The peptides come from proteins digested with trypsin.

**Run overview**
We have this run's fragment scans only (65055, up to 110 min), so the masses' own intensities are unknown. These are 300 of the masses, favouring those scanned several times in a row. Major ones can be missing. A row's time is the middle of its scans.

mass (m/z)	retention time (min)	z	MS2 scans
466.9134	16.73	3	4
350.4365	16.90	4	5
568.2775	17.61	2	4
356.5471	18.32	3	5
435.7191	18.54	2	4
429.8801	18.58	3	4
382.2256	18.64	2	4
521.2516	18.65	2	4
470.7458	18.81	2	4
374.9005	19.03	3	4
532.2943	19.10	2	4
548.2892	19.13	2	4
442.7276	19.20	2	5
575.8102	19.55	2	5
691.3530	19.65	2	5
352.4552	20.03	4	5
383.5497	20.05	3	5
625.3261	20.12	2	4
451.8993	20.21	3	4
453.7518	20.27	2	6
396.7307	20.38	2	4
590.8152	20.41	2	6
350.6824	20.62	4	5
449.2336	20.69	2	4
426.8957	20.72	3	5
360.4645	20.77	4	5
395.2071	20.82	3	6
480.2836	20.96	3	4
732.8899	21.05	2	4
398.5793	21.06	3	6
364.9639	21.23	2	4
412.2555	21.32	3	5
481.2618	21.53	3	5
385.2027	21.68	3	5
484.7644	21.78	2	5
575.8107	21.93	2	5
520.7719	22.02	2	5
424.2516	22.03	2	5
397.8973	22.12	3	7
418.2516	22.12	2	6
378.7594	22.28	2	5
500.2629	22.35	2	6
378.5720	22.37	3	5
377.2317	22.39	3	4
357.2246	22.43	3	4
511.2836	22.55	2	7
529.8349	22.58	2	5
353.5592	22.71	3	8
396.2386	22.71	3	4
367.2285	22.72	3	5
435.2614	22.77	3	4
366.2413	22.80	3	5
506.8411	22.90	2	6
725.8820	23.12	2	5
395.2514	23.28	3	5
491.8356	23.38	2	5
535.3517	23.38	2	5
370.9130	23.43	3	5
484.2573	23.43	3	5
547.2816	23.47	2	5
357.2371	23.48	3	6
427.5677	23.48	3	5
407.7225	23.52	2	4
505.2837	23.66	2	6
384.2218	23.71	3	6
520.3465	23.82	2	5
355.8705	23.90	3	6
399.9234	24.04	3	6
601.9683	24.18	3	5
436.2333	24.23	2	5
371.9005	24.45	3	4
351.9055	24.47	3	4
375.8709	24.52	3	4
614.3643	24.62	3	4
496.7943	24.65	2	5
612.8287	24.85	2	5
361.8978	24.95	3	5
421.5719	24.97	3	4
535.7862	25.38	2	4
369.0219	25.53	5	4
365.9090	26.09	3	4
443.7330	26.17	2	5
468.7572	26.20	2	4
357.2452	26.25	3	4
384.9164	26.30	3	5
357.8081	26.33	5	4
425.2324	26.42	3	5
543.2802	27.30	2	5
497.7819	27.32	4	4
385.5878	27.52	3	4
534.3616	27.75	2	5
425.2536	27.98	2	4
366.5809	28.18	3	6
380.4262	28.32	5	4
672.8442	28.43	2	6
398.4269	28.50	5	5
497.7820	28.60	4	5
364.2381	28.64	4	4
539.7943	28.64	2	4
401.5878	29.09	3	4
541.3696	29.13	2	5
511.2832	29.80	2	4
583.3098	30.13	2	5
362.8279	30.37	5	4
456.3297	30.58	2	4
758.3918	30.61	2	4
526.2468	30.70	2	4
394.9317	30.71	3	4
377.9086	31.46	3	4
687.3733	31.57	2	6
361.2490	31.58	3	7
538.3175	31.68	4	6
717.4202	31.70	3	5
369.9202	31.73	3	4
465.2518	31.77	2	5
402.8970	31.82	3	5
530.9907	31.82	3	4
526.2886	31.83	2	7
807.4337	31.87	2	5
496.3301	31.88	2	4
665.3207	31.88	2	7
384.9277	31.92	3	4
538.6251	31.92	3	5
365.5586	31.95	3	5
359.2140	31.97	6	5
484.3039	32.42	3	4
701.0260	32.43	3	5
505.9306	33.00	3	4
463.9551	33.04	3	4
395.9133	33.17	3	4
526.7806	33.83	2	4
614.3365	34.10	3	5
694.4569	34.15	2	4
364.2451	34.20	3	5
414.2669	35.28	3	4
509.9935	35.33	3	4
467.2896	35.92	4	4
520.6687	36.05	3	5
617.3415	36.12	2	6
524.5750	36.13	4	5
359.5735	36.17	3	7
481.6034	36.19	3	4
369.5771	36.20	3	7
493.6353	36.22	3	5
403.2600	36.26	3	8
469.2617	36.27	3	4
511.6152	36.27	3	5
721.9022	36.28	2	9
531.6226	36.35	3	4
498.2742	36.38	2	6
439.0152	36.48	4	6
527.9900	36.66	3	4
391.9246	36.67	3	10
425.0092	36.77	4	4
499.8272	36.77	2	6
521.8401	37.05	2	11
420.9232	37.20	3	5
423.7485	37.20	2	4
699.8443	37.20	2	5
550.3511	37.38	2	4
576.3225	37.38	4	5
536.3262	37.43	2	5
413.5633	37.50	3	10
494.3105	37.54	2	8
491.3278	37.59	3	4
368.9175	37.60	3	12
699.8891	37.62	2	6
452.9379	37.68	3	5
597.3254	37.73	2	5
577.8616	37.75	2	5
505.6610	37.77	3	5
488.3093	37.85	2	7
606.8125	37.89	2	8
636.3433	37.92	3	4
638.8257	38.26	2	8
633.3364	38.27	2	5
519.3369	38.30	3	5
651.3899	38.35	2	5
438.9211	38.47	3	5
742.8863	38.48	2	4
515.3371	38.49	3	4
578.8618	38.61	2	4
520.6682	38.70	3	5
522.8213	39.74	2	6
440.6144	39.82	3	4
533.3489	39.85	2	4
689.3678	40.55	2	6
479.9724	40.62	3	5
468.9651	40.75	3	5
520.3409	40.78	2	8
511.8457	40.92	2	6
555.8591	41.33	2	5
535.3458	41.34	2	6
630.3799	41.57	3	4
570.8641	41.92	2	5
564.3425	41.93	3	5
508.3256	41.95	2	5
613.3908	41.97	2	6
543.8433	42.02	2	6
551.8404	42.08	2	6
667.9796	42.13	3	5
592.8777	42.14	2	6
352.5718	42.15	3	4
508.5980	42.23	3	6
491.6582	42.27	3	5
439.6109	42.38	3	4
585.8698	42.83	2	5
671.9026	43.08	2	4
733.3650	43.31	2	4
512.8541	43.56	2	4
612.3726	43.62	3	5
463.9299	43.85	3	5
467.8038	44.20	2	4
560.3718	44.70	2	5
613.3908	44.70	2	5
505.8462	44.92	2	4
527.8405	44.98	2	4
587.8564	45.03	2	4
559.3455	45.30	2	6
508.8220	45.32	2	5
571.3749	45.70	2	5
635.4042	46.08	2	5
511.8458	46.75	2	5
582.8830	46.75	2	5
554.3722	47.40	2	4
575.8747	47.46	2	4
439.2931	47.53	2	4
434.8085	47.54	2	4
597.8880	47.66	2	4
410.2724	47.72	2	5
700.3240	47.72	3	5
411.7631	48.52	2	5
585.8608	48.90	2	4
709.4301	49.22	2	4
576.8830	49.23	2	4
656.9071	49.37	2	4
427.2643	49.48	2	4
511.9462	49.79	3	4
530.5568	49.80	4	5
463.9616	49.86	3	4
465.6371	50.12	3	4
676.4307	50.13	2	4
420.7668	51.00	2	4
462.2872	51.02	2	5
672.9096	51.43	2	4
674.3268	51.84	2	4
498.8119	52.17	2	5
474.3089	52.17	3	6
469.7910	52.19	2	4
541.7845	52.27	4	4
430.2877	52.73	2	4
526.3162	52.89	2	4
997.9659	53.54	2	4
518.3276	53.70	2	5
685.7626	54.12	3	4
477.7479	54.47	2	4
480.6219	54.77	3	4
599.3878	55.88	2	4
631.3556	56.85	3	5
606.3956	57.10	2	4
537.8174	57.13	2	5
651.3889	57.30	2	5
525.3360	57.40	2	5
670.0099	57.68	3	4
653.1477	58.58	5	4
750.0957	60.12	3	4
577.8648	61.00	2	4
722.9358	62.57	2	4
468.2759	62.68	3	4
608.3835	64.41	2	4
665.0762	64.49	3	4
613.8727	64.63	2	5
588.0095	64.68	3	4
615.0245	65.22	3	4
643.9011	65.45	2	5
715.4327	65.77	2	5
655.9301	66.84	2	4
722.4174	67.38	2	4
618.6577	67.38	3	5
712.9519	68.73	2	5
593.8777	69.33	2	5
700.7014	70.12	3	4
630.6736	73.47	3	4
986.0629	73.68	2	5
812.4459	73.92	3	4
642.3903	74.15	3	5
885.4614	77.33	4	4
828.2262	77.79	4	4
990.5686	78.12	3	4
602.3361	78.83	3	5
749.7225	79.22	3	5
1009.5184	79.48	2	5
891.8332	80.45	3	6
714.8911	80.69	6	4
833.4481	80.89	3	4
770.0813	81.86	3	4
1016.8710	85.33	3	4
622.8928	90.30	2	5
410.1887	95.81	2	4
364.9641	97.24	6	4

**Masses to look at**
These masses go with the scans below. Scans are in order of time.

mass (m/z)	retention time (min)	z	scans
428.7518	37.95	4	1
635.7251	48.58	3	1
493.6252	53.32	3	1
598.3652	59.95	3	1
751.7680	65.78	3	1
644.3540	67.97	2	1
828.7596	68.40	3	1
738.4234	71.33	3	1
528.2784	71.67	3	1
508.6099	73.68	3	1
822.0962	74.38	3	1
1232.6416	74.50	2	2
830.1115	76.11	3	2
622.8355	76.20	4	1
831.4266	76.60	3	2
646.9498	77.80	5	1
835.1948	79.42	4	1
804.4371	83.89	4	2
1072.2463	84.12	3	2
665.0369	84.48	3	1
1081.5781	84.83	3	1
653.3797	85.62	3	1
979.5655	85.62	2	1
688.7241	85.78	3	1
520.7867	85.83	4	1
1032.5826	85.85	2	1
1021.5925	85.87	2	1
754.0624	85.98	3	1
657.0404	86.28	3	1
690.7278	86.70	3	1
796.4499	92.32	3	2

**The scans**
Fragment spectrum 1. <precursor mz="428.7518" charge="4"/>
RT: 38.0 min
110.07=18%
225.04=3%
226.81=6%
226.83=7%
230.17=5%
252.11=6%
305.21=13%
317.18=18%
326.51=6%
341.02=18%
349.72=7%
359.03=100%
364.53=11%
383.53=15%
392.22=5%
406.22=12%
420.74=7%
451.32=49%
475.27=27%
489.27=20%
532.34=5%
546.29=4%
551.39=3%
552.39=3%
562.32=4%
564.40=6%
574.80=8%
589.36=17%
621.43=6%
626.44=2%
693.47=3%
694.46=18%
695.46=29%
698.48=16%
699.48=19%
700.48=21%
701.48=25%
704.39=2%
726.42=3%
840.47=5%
Explained peaks: 451.32 y1; 564.40 y2; 621.43 y3; 562.32 y8 2+; 532.34 b3; 589.36 b4; 726.42 b5; 392.22 b6 2+; 840.47 b7; 420.74 b7 2+; 489.27 b8 2+; 326.51 b8 3+; 546.29 b9 2+; 364.53 b9 3+; 574.80 b10 2+; 383.53 b10 3+; 252.11 internal GGH; 110.07 imm H; 305.21 tag ion
Best match: [TMTpro]-LGGGHGGHNGLK[TMTpro] (prob. 99%)

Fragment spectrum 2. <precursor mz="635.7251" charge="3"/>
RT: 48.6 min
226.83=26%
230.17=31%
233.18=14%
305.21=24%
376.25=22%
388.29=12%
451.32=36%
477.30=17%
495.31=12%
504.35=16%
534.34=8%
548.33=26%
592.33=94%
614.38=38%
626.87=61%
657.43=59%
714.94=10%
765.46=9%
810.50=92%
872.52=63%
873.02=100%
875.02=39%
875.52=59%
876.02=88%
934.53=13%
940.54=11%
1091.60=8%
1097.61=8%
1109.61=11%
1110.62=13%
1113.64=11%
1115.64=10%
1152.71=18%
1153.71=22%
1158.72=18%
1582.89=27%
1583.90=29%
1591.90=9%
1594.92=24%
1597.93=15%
Explained peaks: 451.32 y1; 614.38 y2; 810.50 y4; 657.43 y6 2+; 714.94 y7 2+; 765.46 y8 2+; 376.25 b1; 477.30 b2; 592.33 b3; 548.33 b5 2+; 305.21 tag ion
Best match: [TMTpro]-ATN[Deamidated]AK[TMTpro]PVYK[TMTpro] (prob. 99%)

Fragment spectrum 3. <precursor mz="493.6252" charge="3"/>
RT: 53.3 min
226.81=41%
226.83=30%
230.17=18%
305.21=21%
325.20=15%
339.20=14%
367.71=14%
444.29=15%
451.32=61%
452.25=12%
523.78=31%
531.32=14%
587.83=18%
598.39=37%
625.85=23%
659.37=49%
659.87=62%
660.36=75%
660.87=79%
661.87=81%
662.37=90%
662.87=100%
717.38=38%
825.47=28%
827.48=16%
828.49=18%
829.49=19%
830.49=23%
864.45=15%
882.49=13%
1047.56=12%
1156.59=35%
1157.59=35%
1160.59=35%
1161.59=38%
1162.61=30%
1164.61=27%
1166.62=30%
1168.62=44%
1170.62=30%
Explained peaks: 451.32 y1; 598.39 y2; 339.20 b3 2+; 367.71 b4 2+; 531.32 b2-NH3; 660.36 b3-NH3; 717.38 b4-NH3; 864.45 b5-NH3; 305.21 tag ion
Best match: [TMTpro]-RSEGFFK[TMTpro] (prob. 99%)

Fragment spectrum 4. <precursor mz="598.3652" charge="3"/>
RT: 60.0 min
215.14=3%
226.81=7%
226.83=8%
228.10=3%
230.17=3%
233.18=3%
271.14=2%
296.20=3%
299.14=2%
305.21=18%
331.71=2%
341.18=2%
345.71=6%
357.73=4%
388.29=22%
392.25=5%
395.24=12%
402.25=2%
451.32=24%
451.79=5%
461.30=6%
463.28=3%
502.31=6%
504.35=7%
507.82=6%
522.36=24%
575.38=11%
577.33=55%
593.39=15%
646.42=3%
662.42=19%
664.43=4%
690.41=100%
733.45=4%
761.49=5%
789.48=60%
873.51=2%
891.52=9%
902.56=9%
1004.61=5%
Explained peaks: none
Best match: no confident match

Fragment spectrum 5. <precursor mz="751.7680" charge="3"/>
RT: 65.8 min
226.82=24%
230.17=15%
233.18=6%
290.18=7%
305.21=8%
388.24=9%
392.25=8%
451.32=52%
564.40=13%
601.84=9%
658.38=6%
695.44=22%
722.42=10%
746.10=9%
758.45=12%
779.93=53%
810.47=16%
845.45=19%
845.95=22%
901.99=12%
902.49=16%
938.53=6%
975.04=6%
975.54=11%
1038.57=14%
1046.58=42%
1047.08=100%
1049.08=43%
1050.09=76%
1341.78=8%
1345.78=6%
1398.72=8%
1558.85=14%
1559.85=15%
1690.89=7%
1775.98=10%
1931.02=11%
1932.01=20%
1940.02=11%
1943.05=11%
Explained peaks: 451.32 y1; 564.40 y2; 695.44 y3; 810.47 y4; 938.53 y5; 392.25 b1; 388.24 b4 2+; 601.84 b9 2+; 658.38 b10 2+; 722.42 b11 2+; 1558.85 b12; 779.93 b12 2+; 845.45 b13 2+; 901.99 b14 2+; 758.45 b4-NH3; 305.21 tag ion; 845.95 b13 2+ isotope; 902.49 b14 2+ isotope; 1559.85 b12 isotope
Best match: [TMTpro]-SLNRPAGTTIQDMIK[TMTpro] (prob. 99%)

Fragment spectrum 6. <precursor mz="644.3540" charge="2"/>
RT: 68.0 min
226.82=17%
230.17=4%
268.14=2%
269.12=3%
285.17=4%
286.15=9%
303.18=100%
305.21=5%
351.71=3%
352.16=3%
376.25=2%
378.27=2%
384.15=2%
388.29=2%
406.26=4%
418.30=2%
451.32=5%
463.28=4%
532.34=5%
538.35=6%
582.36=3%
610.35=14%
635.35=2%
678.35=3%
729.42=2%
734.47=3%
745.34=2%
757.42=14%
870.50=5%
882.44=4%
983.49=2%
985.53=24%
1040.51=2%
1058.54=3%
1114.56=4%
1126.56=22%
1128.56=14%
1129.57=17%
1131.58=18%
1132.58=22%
Explained peaks: 303.18 y2; 678.35 y5; 882.44 y7; 406.26 b1; 463.28 b2; 610.35 b3; 757.42 b4; 870.50 b5; 985.53 b6; 285.17 y2-H2O; 286.15 y2-NH3; 378.27 a1; 582.36 a3; 729.42 a4; 635.35 precursor-H2O 2+; 352.16 internal GFF; 305.21 tag ion
Best match: [TMTpro]-TGFFLDQR (prob. 99%)

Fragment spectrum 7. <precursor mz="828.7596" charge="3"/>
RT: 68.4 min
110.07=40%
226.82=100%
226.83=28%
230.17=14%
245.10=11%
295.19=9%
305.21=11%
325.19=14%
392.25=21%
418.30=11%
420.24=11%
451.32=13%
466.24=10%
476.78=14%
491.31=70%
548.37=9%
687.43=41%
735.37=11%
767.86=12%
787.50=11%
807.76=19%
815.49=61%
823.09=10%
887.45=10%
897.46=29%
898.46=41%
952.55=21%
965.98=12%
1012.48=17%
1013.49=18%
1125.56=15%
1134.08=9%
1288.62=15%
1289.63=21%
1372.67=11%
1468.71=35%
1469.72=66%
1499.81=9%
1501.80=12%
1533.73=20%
Explained peaks: 466.24 y3; 897.46 y7; 1012.48 y8; 1125.56 y9; 1288.62 y10; 392.25 b1; 491.31 b2; 687.43 b4; 815.49 b5; 952.55 b6; 476.78 b6 2+; 1468.71 y12-CH4SO; 787.50 a5; 823.09 precursor-NH3 3+; 325.19 internal PVQ; 110.07 imm H; 305.21 tag ion; 1013.49 y8 isotope; 1289.63 y10 isotope
Best match: [TMTpro]-SVPVQHPM[Oxidation]YIDGQFVTW[Trp->Kynurenin]R (prob. 85%); alternatively anything else (prob. 15%)

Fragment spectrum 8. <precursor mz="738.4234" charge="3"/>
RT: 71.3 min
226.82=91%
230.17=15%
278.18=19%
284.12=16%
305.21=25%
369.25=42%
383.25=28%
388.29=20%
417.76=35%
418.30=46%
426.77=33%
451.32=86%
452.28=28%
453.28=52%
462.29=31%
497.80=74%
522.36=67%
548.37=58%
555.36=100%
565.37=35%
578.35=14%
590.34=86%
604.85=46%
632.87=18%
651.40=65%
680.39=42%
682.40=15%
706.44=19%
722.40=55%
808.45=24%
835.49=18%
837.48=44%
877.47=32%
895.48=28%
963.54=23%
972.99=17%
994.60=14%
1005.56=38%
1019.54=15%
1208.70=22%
Explained peaks: 451.32 y1; 522.36 y2; 651.40 y3; 837.48 y4; 1005.56 y6; 418.30 b1; 555.36 b2; 278.18 b2 2+; 383.25 b4 2+; 426.77 b5 2+; 462.29 b6 2+; 994.60 b7; 497.80 b7 2+; 1208.70 b9; 604.85 b9 2+; 417.76 b5-H2O 2+; 453.28 b6-H2O 2+; 284.12 internal DPA; 305.21 tag ion
Best match: [TMTpro]-IHPLSAAVDPAWEAK[TMTpro] (prob. 99%)

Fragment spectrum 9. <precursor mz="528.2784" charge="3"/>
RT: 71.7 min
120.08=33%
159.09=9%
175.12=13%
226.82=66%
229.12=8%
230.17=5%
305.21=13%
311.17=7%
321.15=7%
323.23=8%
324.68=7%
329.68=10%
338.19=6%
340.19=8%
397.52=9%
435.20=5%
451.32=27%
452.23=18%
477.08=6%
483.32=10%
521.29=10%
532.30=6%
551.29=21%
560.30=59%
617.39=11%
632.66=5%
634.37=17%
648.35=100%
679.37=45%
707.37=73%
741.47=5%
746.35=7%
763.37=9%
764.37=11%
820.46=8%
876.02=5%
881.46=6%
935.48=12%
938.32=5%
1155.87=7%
Explained peaks: 175.12 y1; 338.19 y2; 452.23 y3; 551.29 y4; 648.35 y5; 324.68 y5 2+; 763.37 y6; 560.30 b3; 707.37 b4; 820.46 b5; 935.48 b6; 321.15 y2-NH3; 435.20 y3-NH3; 746.35 y6-NH3; 532.30 a3; 679.37 a4; 229.12 internal LD; 311.17 internal PVN; 120.08 imm F; 305.21 tag ion
Best match: [TMTpro]-Q[Ammonia-loss]SGFLDPVNYR (prob. 70%); alternatively anything else (prob. 30%)

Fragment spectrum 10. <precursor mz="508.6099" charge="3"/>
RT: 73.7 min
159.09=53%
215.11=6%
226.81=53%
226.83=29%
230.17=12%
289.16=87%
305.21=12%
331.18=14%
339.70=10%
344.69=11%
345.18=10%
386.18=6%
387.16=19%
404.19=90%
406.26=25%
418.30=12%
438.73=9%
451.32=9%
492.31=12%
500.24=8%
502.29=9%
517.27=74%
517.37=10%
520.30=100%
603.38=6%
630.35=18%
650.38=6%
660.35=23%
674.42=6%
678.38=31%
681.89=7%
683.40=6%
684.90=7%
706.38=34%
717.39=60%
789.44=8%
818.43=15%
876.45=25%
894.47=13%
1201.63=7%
Explained peaks: 289.16 y3; 404.19 y4; 517.27 y5; 630.35 y6; 717.39 y7; 818.43 y8; 406.26 b1; 520.30 b2; 706.38 b3; 894.47 b5; 215.11 y2-NH3; 386.18 y4-H2O; 387.16 y4-NH3; 500.24 y5-NH3; 502.29 b2-H2O; 876.45 b5-H2O; 492.31 a2; 678.38 a3; 159.09 imm W; 305.21 tag ion
Best match: [TMTpro]-TNWTSLLN[Deamidated]GGR (prob. 99%)

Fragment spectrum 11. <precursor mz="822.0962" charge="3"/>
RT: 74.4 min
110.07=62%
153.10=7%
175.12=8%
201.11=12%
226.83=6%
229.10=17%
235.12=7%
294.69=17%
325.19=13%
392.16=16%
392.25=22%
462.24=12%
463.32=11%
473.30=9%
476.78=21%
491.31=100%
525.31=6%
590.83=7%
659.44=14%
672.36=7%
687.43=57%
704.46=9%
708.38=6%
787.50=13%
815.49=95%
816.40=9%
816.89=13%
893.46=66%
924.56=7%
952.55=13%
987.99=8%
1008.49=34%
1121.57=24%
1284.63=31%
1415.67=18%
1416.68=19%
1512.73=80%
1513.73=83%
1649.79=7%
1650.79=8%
Relative to scan 7, this peptide measures about 19.99 Da lighter. Shared peaks include scan 7's b1, b2, b4, b5, b6 and b6 2+.
Explained peaks: 175.12 y1; 462.24 y3; 708.38 y5; 893.46 y7; 1008.49 y8; 1121.57 y9; 1284.63 y10; 1415.67 y11; 1512.73 y12; 1649.79 y13; 392.25 b1; 491.31 b2; 687.43 b4; 815.49 b5; 952.55 b6; 476.78 b6 2+; 525.31 b7 2+; 590.83 b8 2+; 672.36 b9 2+; 816.40 y13-H2O 2+; 473.30 b2-H2O; 463.32 a2; 659.44 a4; 787.50 a5; 924.56 a6; 201.11 internal PM-CO; 229.10 internal PM; 235.12 internal HP; 325.19 internal PVQ; 392.16 internal PMY; 110.07 imm H; 816.89 y13-H2O 2+ isotope; 1416.68 y11 isotope; 1513.73 y12 isotope; 1650.79 y13 isotope
Best match: [TMTpro]-SVPVQHPMYIDGQFVTWR (prob. 99%)

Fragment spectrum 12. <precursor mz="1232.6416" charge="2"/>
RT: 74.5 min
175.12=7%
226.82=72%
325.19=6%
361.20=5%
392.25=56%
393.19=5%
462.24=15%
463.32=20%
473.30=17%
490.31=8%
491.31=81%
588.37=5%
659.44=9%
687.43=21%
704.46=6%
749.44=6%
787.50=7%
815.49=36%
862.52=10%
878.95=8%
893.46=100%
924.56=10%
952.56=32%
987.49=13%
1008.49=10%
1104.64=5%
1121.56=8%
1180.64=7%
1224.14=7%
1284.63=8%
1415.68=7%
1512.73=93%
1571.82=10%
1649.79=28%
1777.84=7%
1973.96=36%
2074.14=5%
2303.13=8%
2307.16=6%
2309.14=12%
The same neutral mass as scan 11, at another charge and at about the same time. Shared peaks include scan 11's y3, y7, y8, y9, y10, y11, y12 and y13.
Explained peaks: 175.12 y1; 361.20 y2; 462.24 y3; 893.46 y7; 1008.49 y8; 1121.56 y9; 1284.63 y10; 1415.68 y11; 1512.73 y12; 1649.79 y13; 1777.84 y14; 1973.96 y16; 987.49 y16 2+; 392.25 b1; 491.31 b2; 588.37 b3; 687.43 b4; 815.49 b5; 952.56 b6; 1180.64 b8; 1571.82 b11; 878.95 b13 2+; 473.30 b2-H2O; 463.32 a2; 659.44 a4; 787.50 a5; 1224.14 precursor-NH3 2+; 325.19 internal PVQ
Best match: [TMTpro]-SVPVQHPMYIDGQFVTWR (prob. 99%)

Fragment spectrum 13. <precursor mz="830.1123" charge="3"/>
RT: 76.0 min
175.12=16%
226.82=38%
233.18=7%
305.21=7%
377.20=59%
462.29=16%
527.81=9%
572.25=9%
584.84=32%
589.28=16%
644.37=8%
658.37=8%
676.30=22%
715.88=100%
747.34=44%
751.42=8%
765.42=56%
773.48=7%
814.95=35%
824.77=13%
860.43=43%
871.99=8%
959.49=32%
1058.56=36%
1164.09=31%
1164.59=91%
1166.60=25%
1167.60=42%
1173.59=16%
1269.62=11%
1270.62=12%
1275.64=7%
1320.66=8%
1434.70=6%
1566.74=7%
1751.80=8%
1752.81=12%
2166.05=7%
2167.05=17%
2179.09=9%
Explained peaks: 175.12 y1; 377.20 y3; 589.28 y5; 676.30 y6; 747.34 y7; 860.43 y8; 959.49 y9; 1058.56 y10; 1173.59 y11; 1320.66 y12; 1434.70 y13; 1751.80 y16; 462.29 b3 2+; 527.81 b4 2+; 584.84 b5 2+; 658.37 b6 2+; 715.88 b7 2+; 765.42 b8 2+; 814.95 b9 2+; 572.25 y5-NH3; 305.21 tag ion; 1752.81 y16 isotope
Best match: [TMTpro]-K[TMTpro]GEMNFDVVIASPDAMR (prob. 99%)

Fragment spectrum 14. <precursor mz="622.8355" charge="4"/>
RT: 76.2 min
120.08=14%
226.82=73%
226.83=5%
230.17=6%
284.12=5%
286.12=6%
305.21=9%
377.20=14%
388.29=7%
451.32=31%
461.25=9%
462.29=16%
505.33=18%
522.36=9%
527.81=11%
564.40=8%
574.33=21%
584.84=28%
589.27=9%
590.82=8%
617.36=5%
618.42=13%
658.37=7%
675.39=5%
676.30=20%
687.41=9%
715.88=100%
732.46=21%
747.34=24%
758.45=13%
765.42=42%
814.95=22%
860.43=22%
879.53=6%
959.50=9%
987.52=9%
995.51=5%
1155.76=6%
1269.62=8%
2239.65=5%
Same neutral mass as scan 13, in a different charge state and at about the same time. The peaks in common include scan 13's b8 2+, b9 2+, y3, y5, y6, y7, y8 and y9.
Explained peaks: 377.20 y3; 589.27 y5; 676.30 y6; 747.34 y7; 860.43 y8; 959.50 y9; 462.29 b3 2+; 527.81 b4 2+; 584.84 b5 2+; 658.37 b6 2+; 715.88 b7 2+; 765.42 b8 2+; 814.95 b9 2+; 284.12 internal PDA; 120.08 imm F; 305.21 tag ion
Best match: [TMTpro]-K[TMTpro]GEMNFDVVIASPDAMR (prob. 99%)

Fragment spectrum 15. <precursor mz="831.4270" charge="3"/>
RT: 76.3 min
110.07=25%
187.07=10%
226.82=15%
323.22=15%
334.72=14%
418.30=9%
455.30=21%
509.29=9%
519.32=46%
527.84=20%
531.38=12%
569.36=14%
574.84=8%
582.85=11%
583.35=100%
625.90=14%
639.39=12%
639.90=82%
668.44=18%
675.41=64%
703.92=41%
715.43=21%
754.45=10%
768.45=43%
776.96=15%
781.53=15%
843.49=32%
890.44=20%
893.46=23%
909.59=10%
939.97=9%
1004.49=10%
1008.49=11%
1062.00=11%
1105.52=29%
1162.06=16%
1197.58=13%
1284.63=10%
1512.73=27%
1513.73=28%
Explained peaks: 893.46 y7; 1008.49 y8; 1284.63 y10; 1512.73 y12; 715.43 b4; 843.49 b5; 110.07 imm H; 1513.73 y12 isotope
Best match: [TMTpro]-S[Formyl]VPVQHPMYIDGQFVTWR (prob. 35%); alternatively anything else (prob. 65%)

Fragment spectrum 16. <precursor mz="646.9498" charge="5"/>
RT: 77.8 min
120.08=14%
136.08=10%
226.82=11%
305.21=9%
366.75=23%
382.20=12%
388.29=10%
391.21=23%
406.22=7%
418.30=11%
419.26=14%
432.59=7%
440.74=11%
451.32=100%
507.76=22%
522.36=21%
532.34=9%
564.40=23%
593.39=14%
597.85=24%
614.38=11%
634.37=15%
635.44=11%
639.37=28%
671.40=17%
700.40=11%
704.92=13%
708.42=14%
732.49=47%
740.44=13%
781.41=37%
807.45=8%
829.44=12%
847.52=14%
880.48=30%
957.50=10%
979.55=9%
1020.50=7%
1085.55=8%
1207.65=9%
Explained peaks: 451.32 y1; 614.38 y2; 671.40 y3; 1020.50 y6; 419.26 b1; 532.34 b2; 597.85 b5 2+; 704.92 b7 2+; 740.44 b8 2+; 639.37 b6-H2O 2+; 120.08 imm F; 136.08 imm Y; 305.21 tag ion
Best match: [TMTpro]-NLDDK[TMTpro]TIASFQQQLSDM[Oxidation]GYK[TMTpro] (prob. 90%)
Likely co-fragmented peptide: [TMTpro]-ISEM[Oxidation]VVLDPALK[TMTpro]/3 at m/z 647.05, with 564.40 y2; 634.37 b3; 635.44 y3; 732.49 y4; 781.41 b4; 847.52 y5; 880.48 b5; 979.55 b6; 1207.65 b8

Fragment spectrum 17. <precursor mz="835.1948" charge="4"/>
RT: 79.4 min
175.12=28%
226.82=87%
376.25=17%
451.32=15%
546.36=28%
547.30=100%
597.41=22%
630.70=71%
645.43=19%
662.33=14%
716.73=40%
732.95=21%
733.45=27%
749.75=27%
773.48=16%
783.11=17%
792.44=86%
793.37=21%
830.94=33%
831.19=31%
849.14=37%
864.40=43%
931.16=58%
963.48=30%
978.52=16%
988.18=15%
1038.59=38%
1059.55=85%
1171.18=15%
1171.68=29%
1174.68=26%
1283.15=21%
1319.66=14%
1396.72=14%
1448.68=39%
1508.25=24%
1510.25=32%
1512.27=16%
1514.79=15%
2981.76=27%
Explained peaks: 175.12 y1; 547.30 y5; 662.33 y6; 793.37 y7; 864.40 y8; 963.48 y9; 1319.66 y12; 1448.68 y13; 1283.15 y20 2+; 1396.72 y22 2+; 988.18 y24 3+; 376.25 b1; 546.36 b3; 645.43 b4; 773.48 b5; 630.70 b12 3+; 716.73 b14 3+; 749.75 b15 3+; 792.44 b16 3+; 849.14 b18 3+; 931.16 b20 3+; 978.52 b22 3+; 830.94 precursor-NH3 4+; 831.19 precursor-NH3 4+ isotope
Best match: [TMTpro]-AGLVQAMNK[TMTpro]RPDEEVQVAMDAAVMR (prob. 99%)

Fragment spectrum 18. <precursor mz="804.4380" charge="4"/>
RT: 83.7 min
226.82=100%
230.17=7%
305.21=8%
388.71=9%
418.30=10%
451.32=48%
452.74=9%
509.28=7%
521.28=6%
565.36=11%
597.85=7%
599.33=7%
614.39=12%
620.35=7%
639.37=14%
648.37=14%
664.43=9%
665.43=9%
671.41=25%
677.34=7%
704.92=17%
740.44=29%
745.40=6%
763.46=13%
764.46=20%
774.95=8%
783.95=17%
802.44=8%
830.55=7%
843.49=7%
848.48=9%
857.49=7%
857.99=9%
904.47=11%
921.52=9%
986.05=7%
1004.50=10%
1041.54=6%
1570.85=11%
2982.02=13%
Against scan 16, the neutral mass is about 15.99 Da lighter. Recurring here: that scan's b5 2+, b7 2+, b8 2+, y1, y2 and y3. Shifted by that mass: that scan's y6 to 1004.50.
Explained peaks: 451.32 y1; 614.39 y2; 671.41 y3; 802.44 y4; 1004.50 y6; 597.85 b5 2+; 648.37 b6 2+; 704.92 b7 2+; 740.44 b8 2+; 783.95 b9 2+; 857.49 b10 2+; 921.52 b11 2+; 639.37 b6-H2O 2+; 774.95 b9-H2O 2+; 848.48 b10-H2O 2+; 305.21 tag ion; 857.99 b10 2+ isotope
Best match: [TMTpro]-NLDDK[TMTpro]TIASFQQQLSDMGYK[TMTpro] (prob. 98%)

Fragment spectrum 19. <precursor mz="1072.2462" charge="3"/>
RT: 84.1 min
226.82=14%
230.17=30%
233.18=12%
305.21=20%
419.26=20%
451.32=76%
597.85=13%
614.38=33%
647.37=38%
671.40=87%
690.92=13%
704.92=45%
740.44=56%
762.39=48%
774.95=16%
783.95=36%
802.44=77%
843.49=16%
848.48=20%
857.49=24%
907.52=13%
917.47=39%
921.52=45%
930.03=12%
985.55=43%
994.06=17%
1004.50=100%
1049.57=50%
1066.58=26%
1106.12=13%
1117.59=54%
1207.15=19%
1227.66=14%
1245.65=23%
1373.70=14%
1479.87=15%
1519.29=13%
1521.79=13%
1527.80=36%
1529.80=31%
Same neutral mass as scan 18, at another charge and at about the same time. The peaks in common include that scan's b9 2+, b10 2+, b11 2+, y1, y2, y3, y4 and y6.
Explained peaks: 451.32 y1; 614.38 y2; 671.40 y3; 802.44 y4; 917.47 y5; 1004.50 y6; 1117.59 y7; 1245.65 y8; 1373.70 y9; 419.26 b1; 647.37 b3; 762.39 b4; 597.85 b5 2+; 704.92 b7 2+; 1479.87 b8; 740.44 b8 2+; 783.95 b9 2+; 857.49 b10 2+; 921.52 b11 2+; 985.55 b12 2+; 1049.57 b13 2+; 1106.12 b14 2+; 1207.15 b16 2+; 774.95 b9-H2O 2+; 848.48 b10-H2O 2+; 1066.58 precursor-NH3 3+; 305.21 tag ion
Best match: [TMTpro]-NLDDK[TMTpro]TIASFQQQLSDMGYK[TMTpro] (prob. 99%)

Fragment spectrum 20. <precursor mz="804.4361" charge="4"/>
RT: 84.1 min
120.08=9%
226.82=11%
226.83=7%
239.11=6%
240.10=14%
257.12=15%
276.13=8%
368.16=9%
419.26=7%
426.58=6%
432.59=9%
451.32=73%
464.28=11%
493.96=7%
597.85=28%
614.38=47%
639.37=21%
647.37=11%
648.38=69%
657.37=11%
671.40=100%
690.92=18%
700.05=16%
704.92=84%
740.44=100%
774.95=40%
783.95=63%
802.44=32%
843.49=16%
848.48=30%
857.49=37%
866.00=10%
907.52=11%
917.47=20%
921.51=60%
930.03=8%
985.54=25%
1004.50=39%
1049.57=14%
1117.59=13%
Same neutral mass as scan 19, at another charge and at about the same time. Recurring here: scan 19's b13 2+, y1, y2, y3, y4, y5, y6 and y7.
Explained peaks: 451.32 y1; 614.38 y2; 671.40 y3; 802.44 y4; 917.47 y5; 1004.50 y6; 1117.59 y7; 419.26 b1; 647.37 b3; 597.85 b5 2+; 648.38 b6 2+; 704.92 b7 2+; 740.44 b8 2+; 783.95 b9 2+; 857.49 b10 2+; 921.51 b11 2+; 985.54 b12 2+; 1049.57 b13 2+; 639.37 b6-H2O 2+; 774.95 b9-H2O 2+; 848.48 b10-H2O 2+; 257.12 internal QQ; 276.13 internal FQ; 120.08 imm F
Best match: [TMTpro]-NLDDK[TMTpro]TIASFQQQLSDMGYK[TMTpro] (prob. 99%)

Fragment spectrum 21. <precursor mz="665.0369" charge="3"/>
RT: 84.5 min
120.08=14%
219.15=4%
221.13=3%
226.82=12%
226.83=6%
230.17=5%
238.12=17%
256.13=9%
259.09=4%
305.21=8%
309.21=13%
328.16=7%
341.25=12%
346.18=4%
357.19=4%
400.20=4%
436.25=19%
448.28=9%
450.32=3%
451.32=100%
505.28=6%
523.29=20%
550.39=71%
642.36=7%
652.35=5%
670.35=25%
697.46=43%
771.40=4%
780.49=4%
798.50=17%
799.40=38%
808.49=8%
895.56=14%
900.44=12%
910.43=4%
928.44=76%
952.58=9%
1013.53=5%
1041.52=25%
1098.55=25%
Explained peaks: 451.32 y1; 550.39 y2; 697.46 y3; 798.50 y4; 895.56 y5; 448.28 y5 2+; 952.58 y6; 436.25 b1; 523.29 b2; 670.35 b3; 799.40 b4; 928.44 b5; 1041.52 b6; 1098.55 b7; 780.49 y4-H2O; 505.28 b2-H2O; 652.35 b3-H2O; 910.43 b5-H2O; 642.36 a3; 771.40 a4; 900.44 a5; 1013.53 a6; 238.12 internal GPT-H2O; 256.13 internal GPT; 259.09 internal EE; 328.16 internal PTF-H2O; 346.18 internal PTF; 120.08 imm F; 305.21 tag ion
Best match: [TMTpro]-MSFEELGPTFVK[TMTpro] (prob. 99%)

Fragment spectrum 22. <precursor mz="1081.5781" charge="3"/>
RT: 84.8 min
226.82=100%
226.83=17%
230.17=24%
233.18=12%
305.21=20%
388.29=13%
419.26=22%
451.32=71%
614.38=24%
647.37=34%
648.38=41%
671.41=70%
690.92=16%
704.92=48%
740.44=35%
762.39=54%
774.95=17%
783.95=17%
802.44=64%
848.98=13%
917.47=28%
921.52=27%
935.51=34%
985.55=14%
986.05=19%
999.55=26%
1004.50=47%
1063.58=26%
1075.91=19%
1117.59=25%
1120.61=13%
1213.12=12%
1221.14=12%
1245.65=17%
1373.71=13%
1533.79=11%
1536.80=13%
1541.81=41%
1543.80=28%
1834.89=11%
Against scan 18, the neutral mass is about 27.99 Da heavier. The peaks in common include that scan's b6 2+, b7 2+, b8 2+, y1, y2, y3, y4 and y6. Moved by the same mass, divided by the ion's charge: that scan's b11 2+ to 935.51.
Explained peaks: 451.32 y1; 614.38 y2; 671.41 y3; 802.44 y4; 917.47 y5; 1004.50 y6; 1117.59 y7; 1245.65 y8; 1373.71 y9; 1834.89 y13; 419.26 b1; 647.37 b3; 762.39 b4; 648.38 b6 2+; 704.92 b7 2+; 740.44 b8 2+; 935.51 b11 2+; 999.55 b12 2+; 1063.58 b13 2+; 1221.14 b16 2+; 1075.91 precursor-NH3 3+; 305.21 tag ion
Best match: [TMTpro]-NLDDK[TMTpro]TIAS[Formyl]FQQQLSDMGYK[TMTpro] (prob. 55%); alternatively anything else (prob. 45%)

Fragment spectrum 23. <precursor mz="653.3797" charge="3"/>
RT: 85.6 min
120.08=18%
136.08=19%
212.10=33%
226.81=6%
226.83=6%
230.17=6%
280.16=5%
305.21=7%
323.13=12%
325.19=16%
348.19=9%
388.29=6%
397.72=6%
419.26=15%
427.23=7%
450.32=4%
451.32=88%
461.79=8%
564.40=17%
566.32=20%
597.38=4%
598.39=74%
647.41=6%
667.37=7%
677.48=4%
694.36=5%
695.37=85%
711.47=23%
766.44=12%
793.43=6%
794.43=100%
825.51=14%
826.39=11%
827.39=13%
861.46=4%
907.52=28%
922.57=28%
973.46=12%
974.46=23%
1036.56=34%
Explained peaks: 451.32 y1; 598.39 y2; 711.47 y3; 825.51 y4; 922.57 y5; 461.79 y5 2+; 419.26 b1; 566.32 b2; 695.37 b3; 794.43 b4; 907.52 b5; 1036.56 b6; 667.37 a3; 766.44 a4; 212.10 internal PN; 325.19 internal PNL; 120.08 imm F; 305.21 tag ion
Best match: [TMTpro]-NFEVIEPNLFK[TMTpro] (prob. 99%)

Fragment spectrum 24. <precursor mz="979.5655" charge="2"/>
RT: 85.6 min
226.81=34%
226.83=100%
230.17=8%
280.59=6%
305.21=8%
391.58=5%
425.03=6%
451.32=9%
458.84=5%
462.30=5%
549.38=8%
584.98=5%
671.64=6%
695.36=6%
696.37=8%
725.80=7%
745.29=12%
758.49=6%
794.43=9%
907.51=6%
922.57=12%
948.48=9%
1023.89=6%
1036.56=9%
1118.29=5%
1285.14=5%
The same neutral mass as scan 23, in a different charge state and at about the same time. Recurring here: scan 23's b3, b4, b5, b6, y1 and y5.
Explained peaks: 451.32 y1; 922.57 y5; 695.36 b3; 794.43 b4; 907.51 b5; 1036.56 b6; 305.21 tag ion
Best match: [TMTpro]-NFEVIEPNLFK[TMTpro] (prob. 99%)

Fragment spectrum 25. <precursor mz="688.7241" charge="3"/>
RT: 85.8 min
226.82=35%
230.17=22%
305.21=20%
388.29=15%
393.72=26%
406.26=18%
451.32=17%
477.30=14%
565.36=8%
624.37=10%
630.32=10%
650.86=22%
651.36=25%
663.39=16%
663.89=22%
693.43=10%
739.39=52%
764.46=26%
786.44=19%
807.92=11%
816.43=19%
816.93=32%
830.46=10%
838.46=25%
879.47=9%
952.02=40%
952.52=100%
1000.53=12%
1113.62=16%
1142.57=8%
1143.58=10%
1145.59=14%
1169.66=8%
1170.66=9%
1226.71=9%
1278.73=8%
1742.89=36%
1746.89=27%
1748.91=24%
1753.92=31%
Explained peaks: none
Best match: no reliable match

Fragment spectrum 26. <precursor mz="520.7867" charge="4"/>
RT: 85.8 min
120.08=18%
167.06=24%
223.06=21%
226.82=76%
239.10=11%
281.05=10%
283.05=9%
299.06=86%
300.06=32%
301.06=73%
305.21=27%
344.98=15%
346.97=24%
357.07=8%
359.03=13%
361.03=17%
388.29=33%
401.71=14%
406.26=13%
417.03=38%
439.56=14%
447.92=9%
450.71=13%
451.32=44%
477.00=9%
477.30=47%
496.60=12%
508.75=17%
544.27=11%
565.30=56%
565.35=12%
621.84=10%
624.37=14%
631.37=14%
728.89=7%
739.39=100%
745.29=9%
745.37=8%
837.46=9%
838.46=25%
Explained peaks: 451.32 y1; 508.75 y7 2+; 565.30 y8 2+; 621.84 y9 2+; 728.89 y11 2+; 406.26 b1; 477.30 b2; 624.37 b3; 739.39 b4; 838.46 b5; 450.71 y6-NH3 2+; 120.08 imm F; 305.21 tag ion
Best match: [TMTpro]-TAFDVILVDAGANK[TMTpro] + a calcium ion in place of two protons (+37.947 Da) (site open) (prob. 90%)

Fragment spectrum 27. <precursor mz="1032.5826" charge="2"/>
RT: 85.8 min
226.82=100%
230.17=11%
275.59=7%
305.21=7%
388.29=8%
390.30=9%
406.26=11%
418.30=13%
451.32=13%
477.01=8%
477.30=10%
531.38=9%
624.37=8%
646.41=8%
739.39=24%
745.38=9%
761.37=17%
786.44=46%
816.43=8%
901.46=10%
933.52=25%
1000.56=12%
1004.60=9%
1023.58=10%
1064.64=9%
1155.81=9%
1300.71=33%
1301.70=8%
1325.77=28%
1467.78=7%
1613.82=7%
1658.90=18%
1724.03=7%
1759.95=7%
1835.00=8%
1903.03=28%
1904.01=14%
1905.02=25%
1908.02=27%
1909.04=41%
Relative to scan 26, the neutral mass is about 15.97 Da lighter. Shared peaks include scan 26's b1, b2, b3, b4 and y1.
Explained peaks: 451.32 y1; 901.46 y6; 1325.77 y10; 1658.90 y13; 406.26 b1; 477.30 b2; 624.37 b3; 739.39 b4; 1064.64 b7; 1300.71 b9; 1023.58 precursor-H2O 2+; 305.21 tag ion
Best match: [TMTpro]-TAFDVILVDAGANK[TMTpro] with a sodium ion in place of a proton (+21.982 Da); the site is not settled (prob. 90%)

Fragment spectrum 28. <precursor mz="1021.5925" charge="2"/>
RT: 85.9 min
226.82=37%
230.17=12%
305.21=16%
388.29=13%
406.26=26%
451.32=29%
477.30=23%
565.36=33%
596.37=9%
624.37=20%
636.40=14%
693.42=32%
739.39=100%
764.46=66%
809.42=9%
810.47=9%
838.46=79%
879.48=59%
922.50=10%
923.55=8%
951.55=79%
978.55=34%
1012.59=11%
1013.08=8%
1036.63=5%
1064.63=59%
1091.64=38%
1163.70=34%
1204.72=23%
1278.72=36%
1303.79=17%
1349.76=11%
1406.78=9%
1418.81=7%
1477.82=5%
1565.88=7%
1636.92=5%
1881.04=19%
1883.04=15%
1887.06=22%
Against scan 27, the neutral mass is about 21.98 Da lighter. Shared peaks include scan 27's b1, b2, b3, b4, b7 and y1. Moved by the same mass: scan 27's b9 to 1278.72, y6 to 879.48, y10 to 1303.79, y13 to 1636.92.
Explained peaks: 451.32 y1; 565.36 y2; 636.40 y3; 693.42 y4; 764.46 y5; 879.48 y6; 978.55 y7; 1091.64 y8; 1204.72 y9; 1303.79 y10; 1418.81 y11; 1565.88 y12; 1636.92 y13; 406.26 b1; 477.30 b2; 624.37 b3; 739.39 b4; 838.46 b5; 951.55 b6; 1064.63 b7; 1163.70 b8; 1278.72 b9; 1349.76 b10; 1406.78 b11; 1477.82 b12; 596.37 a3; 810.47 a5; 923.55 a6; 1036.63 a7; 1012.59 precursor-H2O 2+; 1013.08 precursor-NH3 2+; 305.21 tag ion
Best match: [TMTpro]-TAFDVILVDAGANK[TMTpro] (prob. 99%)

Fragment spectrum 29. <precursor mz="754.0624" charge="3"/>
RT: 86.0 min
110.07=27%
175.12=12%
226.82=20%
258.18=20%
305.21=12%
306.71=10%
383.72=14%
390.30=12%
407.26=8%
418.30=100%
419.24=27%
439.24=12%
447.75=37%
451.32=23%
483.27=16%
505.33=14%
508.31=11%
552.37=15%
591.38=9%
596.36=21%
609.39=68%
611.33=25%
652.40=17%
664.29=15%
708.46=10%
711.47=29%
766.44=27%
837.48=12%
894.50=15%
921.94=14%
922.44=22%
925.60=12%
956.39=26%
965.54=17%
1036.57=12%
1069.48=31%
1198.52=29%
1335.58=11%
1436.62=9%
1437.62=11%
Explained peaks: 175.12 y1; 664.29 y5; 956.39 y7; 1069.48 y8; 1198.52 y9; 1335.58 y10; 1436.62 y11; 921.94 y15 2+; 418.30 b1; 711.47 b4; 925.60 b6; 596.36 b8 2+; 390.30 a1; 407.26 internal PPVI; 508.31 internal PPVIT; 110.07 imm H; 305.21 tag ion; 922.44 y15 2+ isotope; 1437.62 y11 isotope
Best match: [TMTpro]-IPPVITHEIYEGWMDR (prob. 99%)
Likely co-fragmented peptide: [TMTpro]-ISFNAGAANASIDALGLTAENVGTK[TMTpro]/4 at m/z 754.17, with 451.32 y1; 505.33 b2; 552.37 y2; 609.39 y3; 652.40 b3; 708.46 y4; 766.44 b4; 837.48 b5; 894.50 b6; 965.54 b7; 1036.57 b8

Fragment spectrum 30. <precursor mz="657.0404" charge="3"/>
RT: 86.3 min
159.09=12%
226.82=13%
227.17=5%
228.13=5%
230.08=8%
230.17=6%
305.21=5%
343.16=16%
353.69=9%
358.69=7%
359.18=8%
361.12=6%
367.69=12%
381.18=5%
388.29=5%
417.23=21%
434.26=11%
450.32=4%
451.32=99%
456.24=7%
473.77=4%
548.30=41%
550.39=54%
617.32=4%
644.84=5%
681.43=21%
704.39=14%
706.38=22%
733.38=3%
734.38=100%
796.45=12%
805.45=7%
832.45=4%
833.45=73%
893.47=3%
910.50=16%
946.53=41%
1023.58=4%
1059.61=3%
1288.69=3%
Explained peaks: 451.32 y1; 550.39 y2; 681.43 y3; 796.45 y4; 910.50 y5; 1023.58 y6; 434.26 b1; 548.30 b2; 734.38 b3; 833.45 b4; 946.53 b5; 1059.61 b6; 1288.69 b8; 893.47 y5-NH3; 706.38 a3; 805.45 a4; 227.17 internal LL; 228.13 internal LN; 230.08 internal ND; 343.16 internal LND; 361.12 internal NDM; 456.24 internal LLND; 159.09 imm W; 305.21 tag ion
Best match: [TMTpro]-ENWVLLNDMVK[TMTpro] (prob. 99%)

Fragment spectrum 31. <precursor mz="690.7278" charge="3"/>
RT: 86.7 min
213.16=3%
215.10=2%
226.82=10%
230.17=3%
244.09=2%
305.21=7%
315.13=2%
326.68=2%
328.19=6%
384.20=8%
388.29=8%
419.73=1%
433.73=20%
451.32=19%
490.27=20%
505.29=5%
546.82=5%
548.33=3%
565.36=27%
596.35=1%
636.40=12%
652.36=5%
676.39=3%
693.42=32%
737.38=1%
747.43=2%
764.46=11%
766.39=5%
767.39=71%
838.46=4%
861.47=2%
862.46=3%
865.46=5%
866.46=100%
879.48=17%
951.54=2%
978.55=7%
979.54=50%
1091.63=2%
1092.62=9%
Against scan 28, the neutral mass is about 27.99 Da heavier. The peaks in common include that scan's y1, y2, y3, y4, y5, y6, y7 and y8. Shifted by that mass: that scan's b2 to 505.29, b3 to 652.36, b4 to 767.39, b5 to 866.46, b6 to 979.54.
Explained peaks: 451.32 y1; 565.36 y2; 636.40 y3; 693.42 y4; 764.46 y5; 879.48 y6; 978.55 y7; 1091.63 y8; 505.29 b2; 652.36 b3; 767.39 b4; 866.46 b5; 979.54 b6; 1092.62 b7; 548.33 y2-NH3; 676.39 y4-NH3; 747.43 y5-NH3; 861.47 y6-H2O; 862.46 y6-NH3; 838.46 a5; 951.54 a6; 213.16 internal VI; 215.10 internal DV; 244.09 internal DAG; 315.13 internal DAGA; 328.19 internal DVI; 305.21 tag ion
Best match: [TMTpro]-T[Formyl]AFDVILVDAGANK[TMTpro] (prob. 90%)

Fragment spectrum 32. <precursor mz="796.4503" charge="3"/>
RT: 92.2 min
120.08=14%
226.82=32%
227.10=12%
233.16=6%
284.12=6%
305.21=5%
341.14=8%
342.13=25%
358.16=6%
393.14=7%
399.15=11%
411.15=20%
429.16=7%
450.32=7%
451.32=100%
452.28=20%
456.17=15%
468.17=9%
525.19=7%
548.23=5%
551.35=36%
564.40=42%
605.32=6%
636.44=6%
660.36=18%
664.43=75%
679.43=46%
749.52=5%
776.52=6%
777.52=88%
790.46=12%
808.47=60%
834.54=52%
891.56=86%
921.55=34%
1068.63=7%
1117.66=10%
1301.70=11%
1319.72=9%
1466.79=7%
Explained peaks: 451.32 y1; 564.40 y2; 679.43 y3; 808.47 y4; 921.55 y5; 1068.63 y6; 452.28 b1; 551.35 b2; 664.43 b3; 777.52 b4; 834.54 b5; 891.56 b6; 1117.66 b8; 1319.72 b10; 1466.79 b11; 790.46 y4-H2O; 1301.70 b10-H2O; 636.44 a3; 227.10 internal PE; 284.12 internal GPE; 341.14 internal GGPE; 342.13 internal PED; 358.16 internal IED; 399.15 internal GPED; 429.16 internal PEDS; 120.08 imm F; 305.21 tag ion
Best match: [TMTpro]-FVLLGGPEDSFIEDIK[TMTpro] (prob. 99%)

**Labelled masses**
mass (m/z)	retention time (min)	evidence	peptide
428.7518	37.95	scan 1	[TMTpro]-LGGGHGGHNGLK[TMTpro]
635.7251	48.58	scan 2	[TMTpro]-ATN[Deamidated]AK[TMTpro]PVYK[TMTpro]
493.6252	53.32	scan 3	[TMTpro]-RSEGFFK[TMTpro]
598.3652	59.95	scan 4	unlabelled
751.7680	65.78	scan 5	[TMTpro]-SLNRPAGTTIQDMIK[TMTpro]
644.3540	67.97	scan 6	[TMTpro]-TGFFLDQR
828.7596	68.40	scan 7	[TMTpro]-SVPVQHPM[Oxidation]YIDGQFVTW[Trp->Kynurenin]R
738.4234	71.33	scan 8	[TMTpro]-IHPLSAAVDPAWEAK[TMTpro]
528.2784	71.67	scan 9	[TMTpro]-Q[Ammonia-loss]SGFLDPVNYR (uncertain)
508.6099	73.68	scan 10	[TMTpro]-TNWTSLLN[Deamidated]GGR
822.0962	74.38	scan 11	[TMTpro]-SVPVQHPMYIDGQFVTWR
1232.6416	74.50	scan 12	[TMTpro]-SVPVQHPMYIDGQFVTWR
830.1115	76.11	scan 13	[TMTpro]-K[TMTpro]GEMNFDVVIASPDAMR
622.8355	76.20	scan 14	[TMTpro]-K[TMTpro]GEMNFDVVIASPDAMR
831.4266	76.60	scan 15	[TMTpro]-S[Formyl]VPVQHPMYIDGQFVTWR (only a guess)
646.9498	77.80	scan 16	[TMTpro]-NLDDK[TMTpro]TIASFQQQLSDM[Oxidation]GYK[TMTpro]
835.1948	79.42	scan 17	[TMTpro]-AGLVQAMNK[TMTpro]RPDEEVQVAMDAAVMR
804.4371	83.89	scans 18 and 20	[TMTpro]-NLDDK[TMTpro]TIASFQQQLSDMGYK[TMTpro]
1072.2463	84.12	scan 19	[TMTpro]-NLDDK[TMTpro]TIASFQQQLSDMGYK[TMTpro]
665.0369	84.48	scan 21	[TMTpro]-MSFEELGPTFVK[TMTpro]
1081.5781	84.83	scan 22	[TMTpro]-NLDDK[TMTpro]TIAS[Formyl]FQQQLSDMGYK[TMTpro] (uncertain)
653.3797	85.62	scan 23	[TMTpro]-NFEVIEPNLFK[TMTpro]
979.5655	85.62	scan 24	[TMTpro]-NFEVIEPNLFK[TMTpro]
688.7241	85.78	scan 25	unlabelled
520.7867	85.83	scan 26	[TMTpro]-TAFDVILVDAGANK[TMTpro] with a calcium ion in place of two protons (+37.947 Da); the site is not settled
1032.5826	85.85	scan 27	[TMTpro]-TAFDVILVDAGANK[TMTpro] with a sodium ion in place of a proton (+21.982 Da); the site is not settled
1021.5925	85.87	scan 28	[TMTpro]-TAFDVILVDAGANK[TMTpro]
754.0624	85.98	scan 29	[TMTpro]-IPPVITHEIYEGWMDR
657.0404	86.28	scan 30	[TMTpro]-ENWVLLNDMVK[TMTpro]
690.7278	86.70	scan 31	[TMTpro]-T[Formyl]AFDVILVDAGANK[TMTpro]
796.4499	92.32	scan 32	[TMTpro]-FVLLGGPEDSFIEDIK[TMTpro]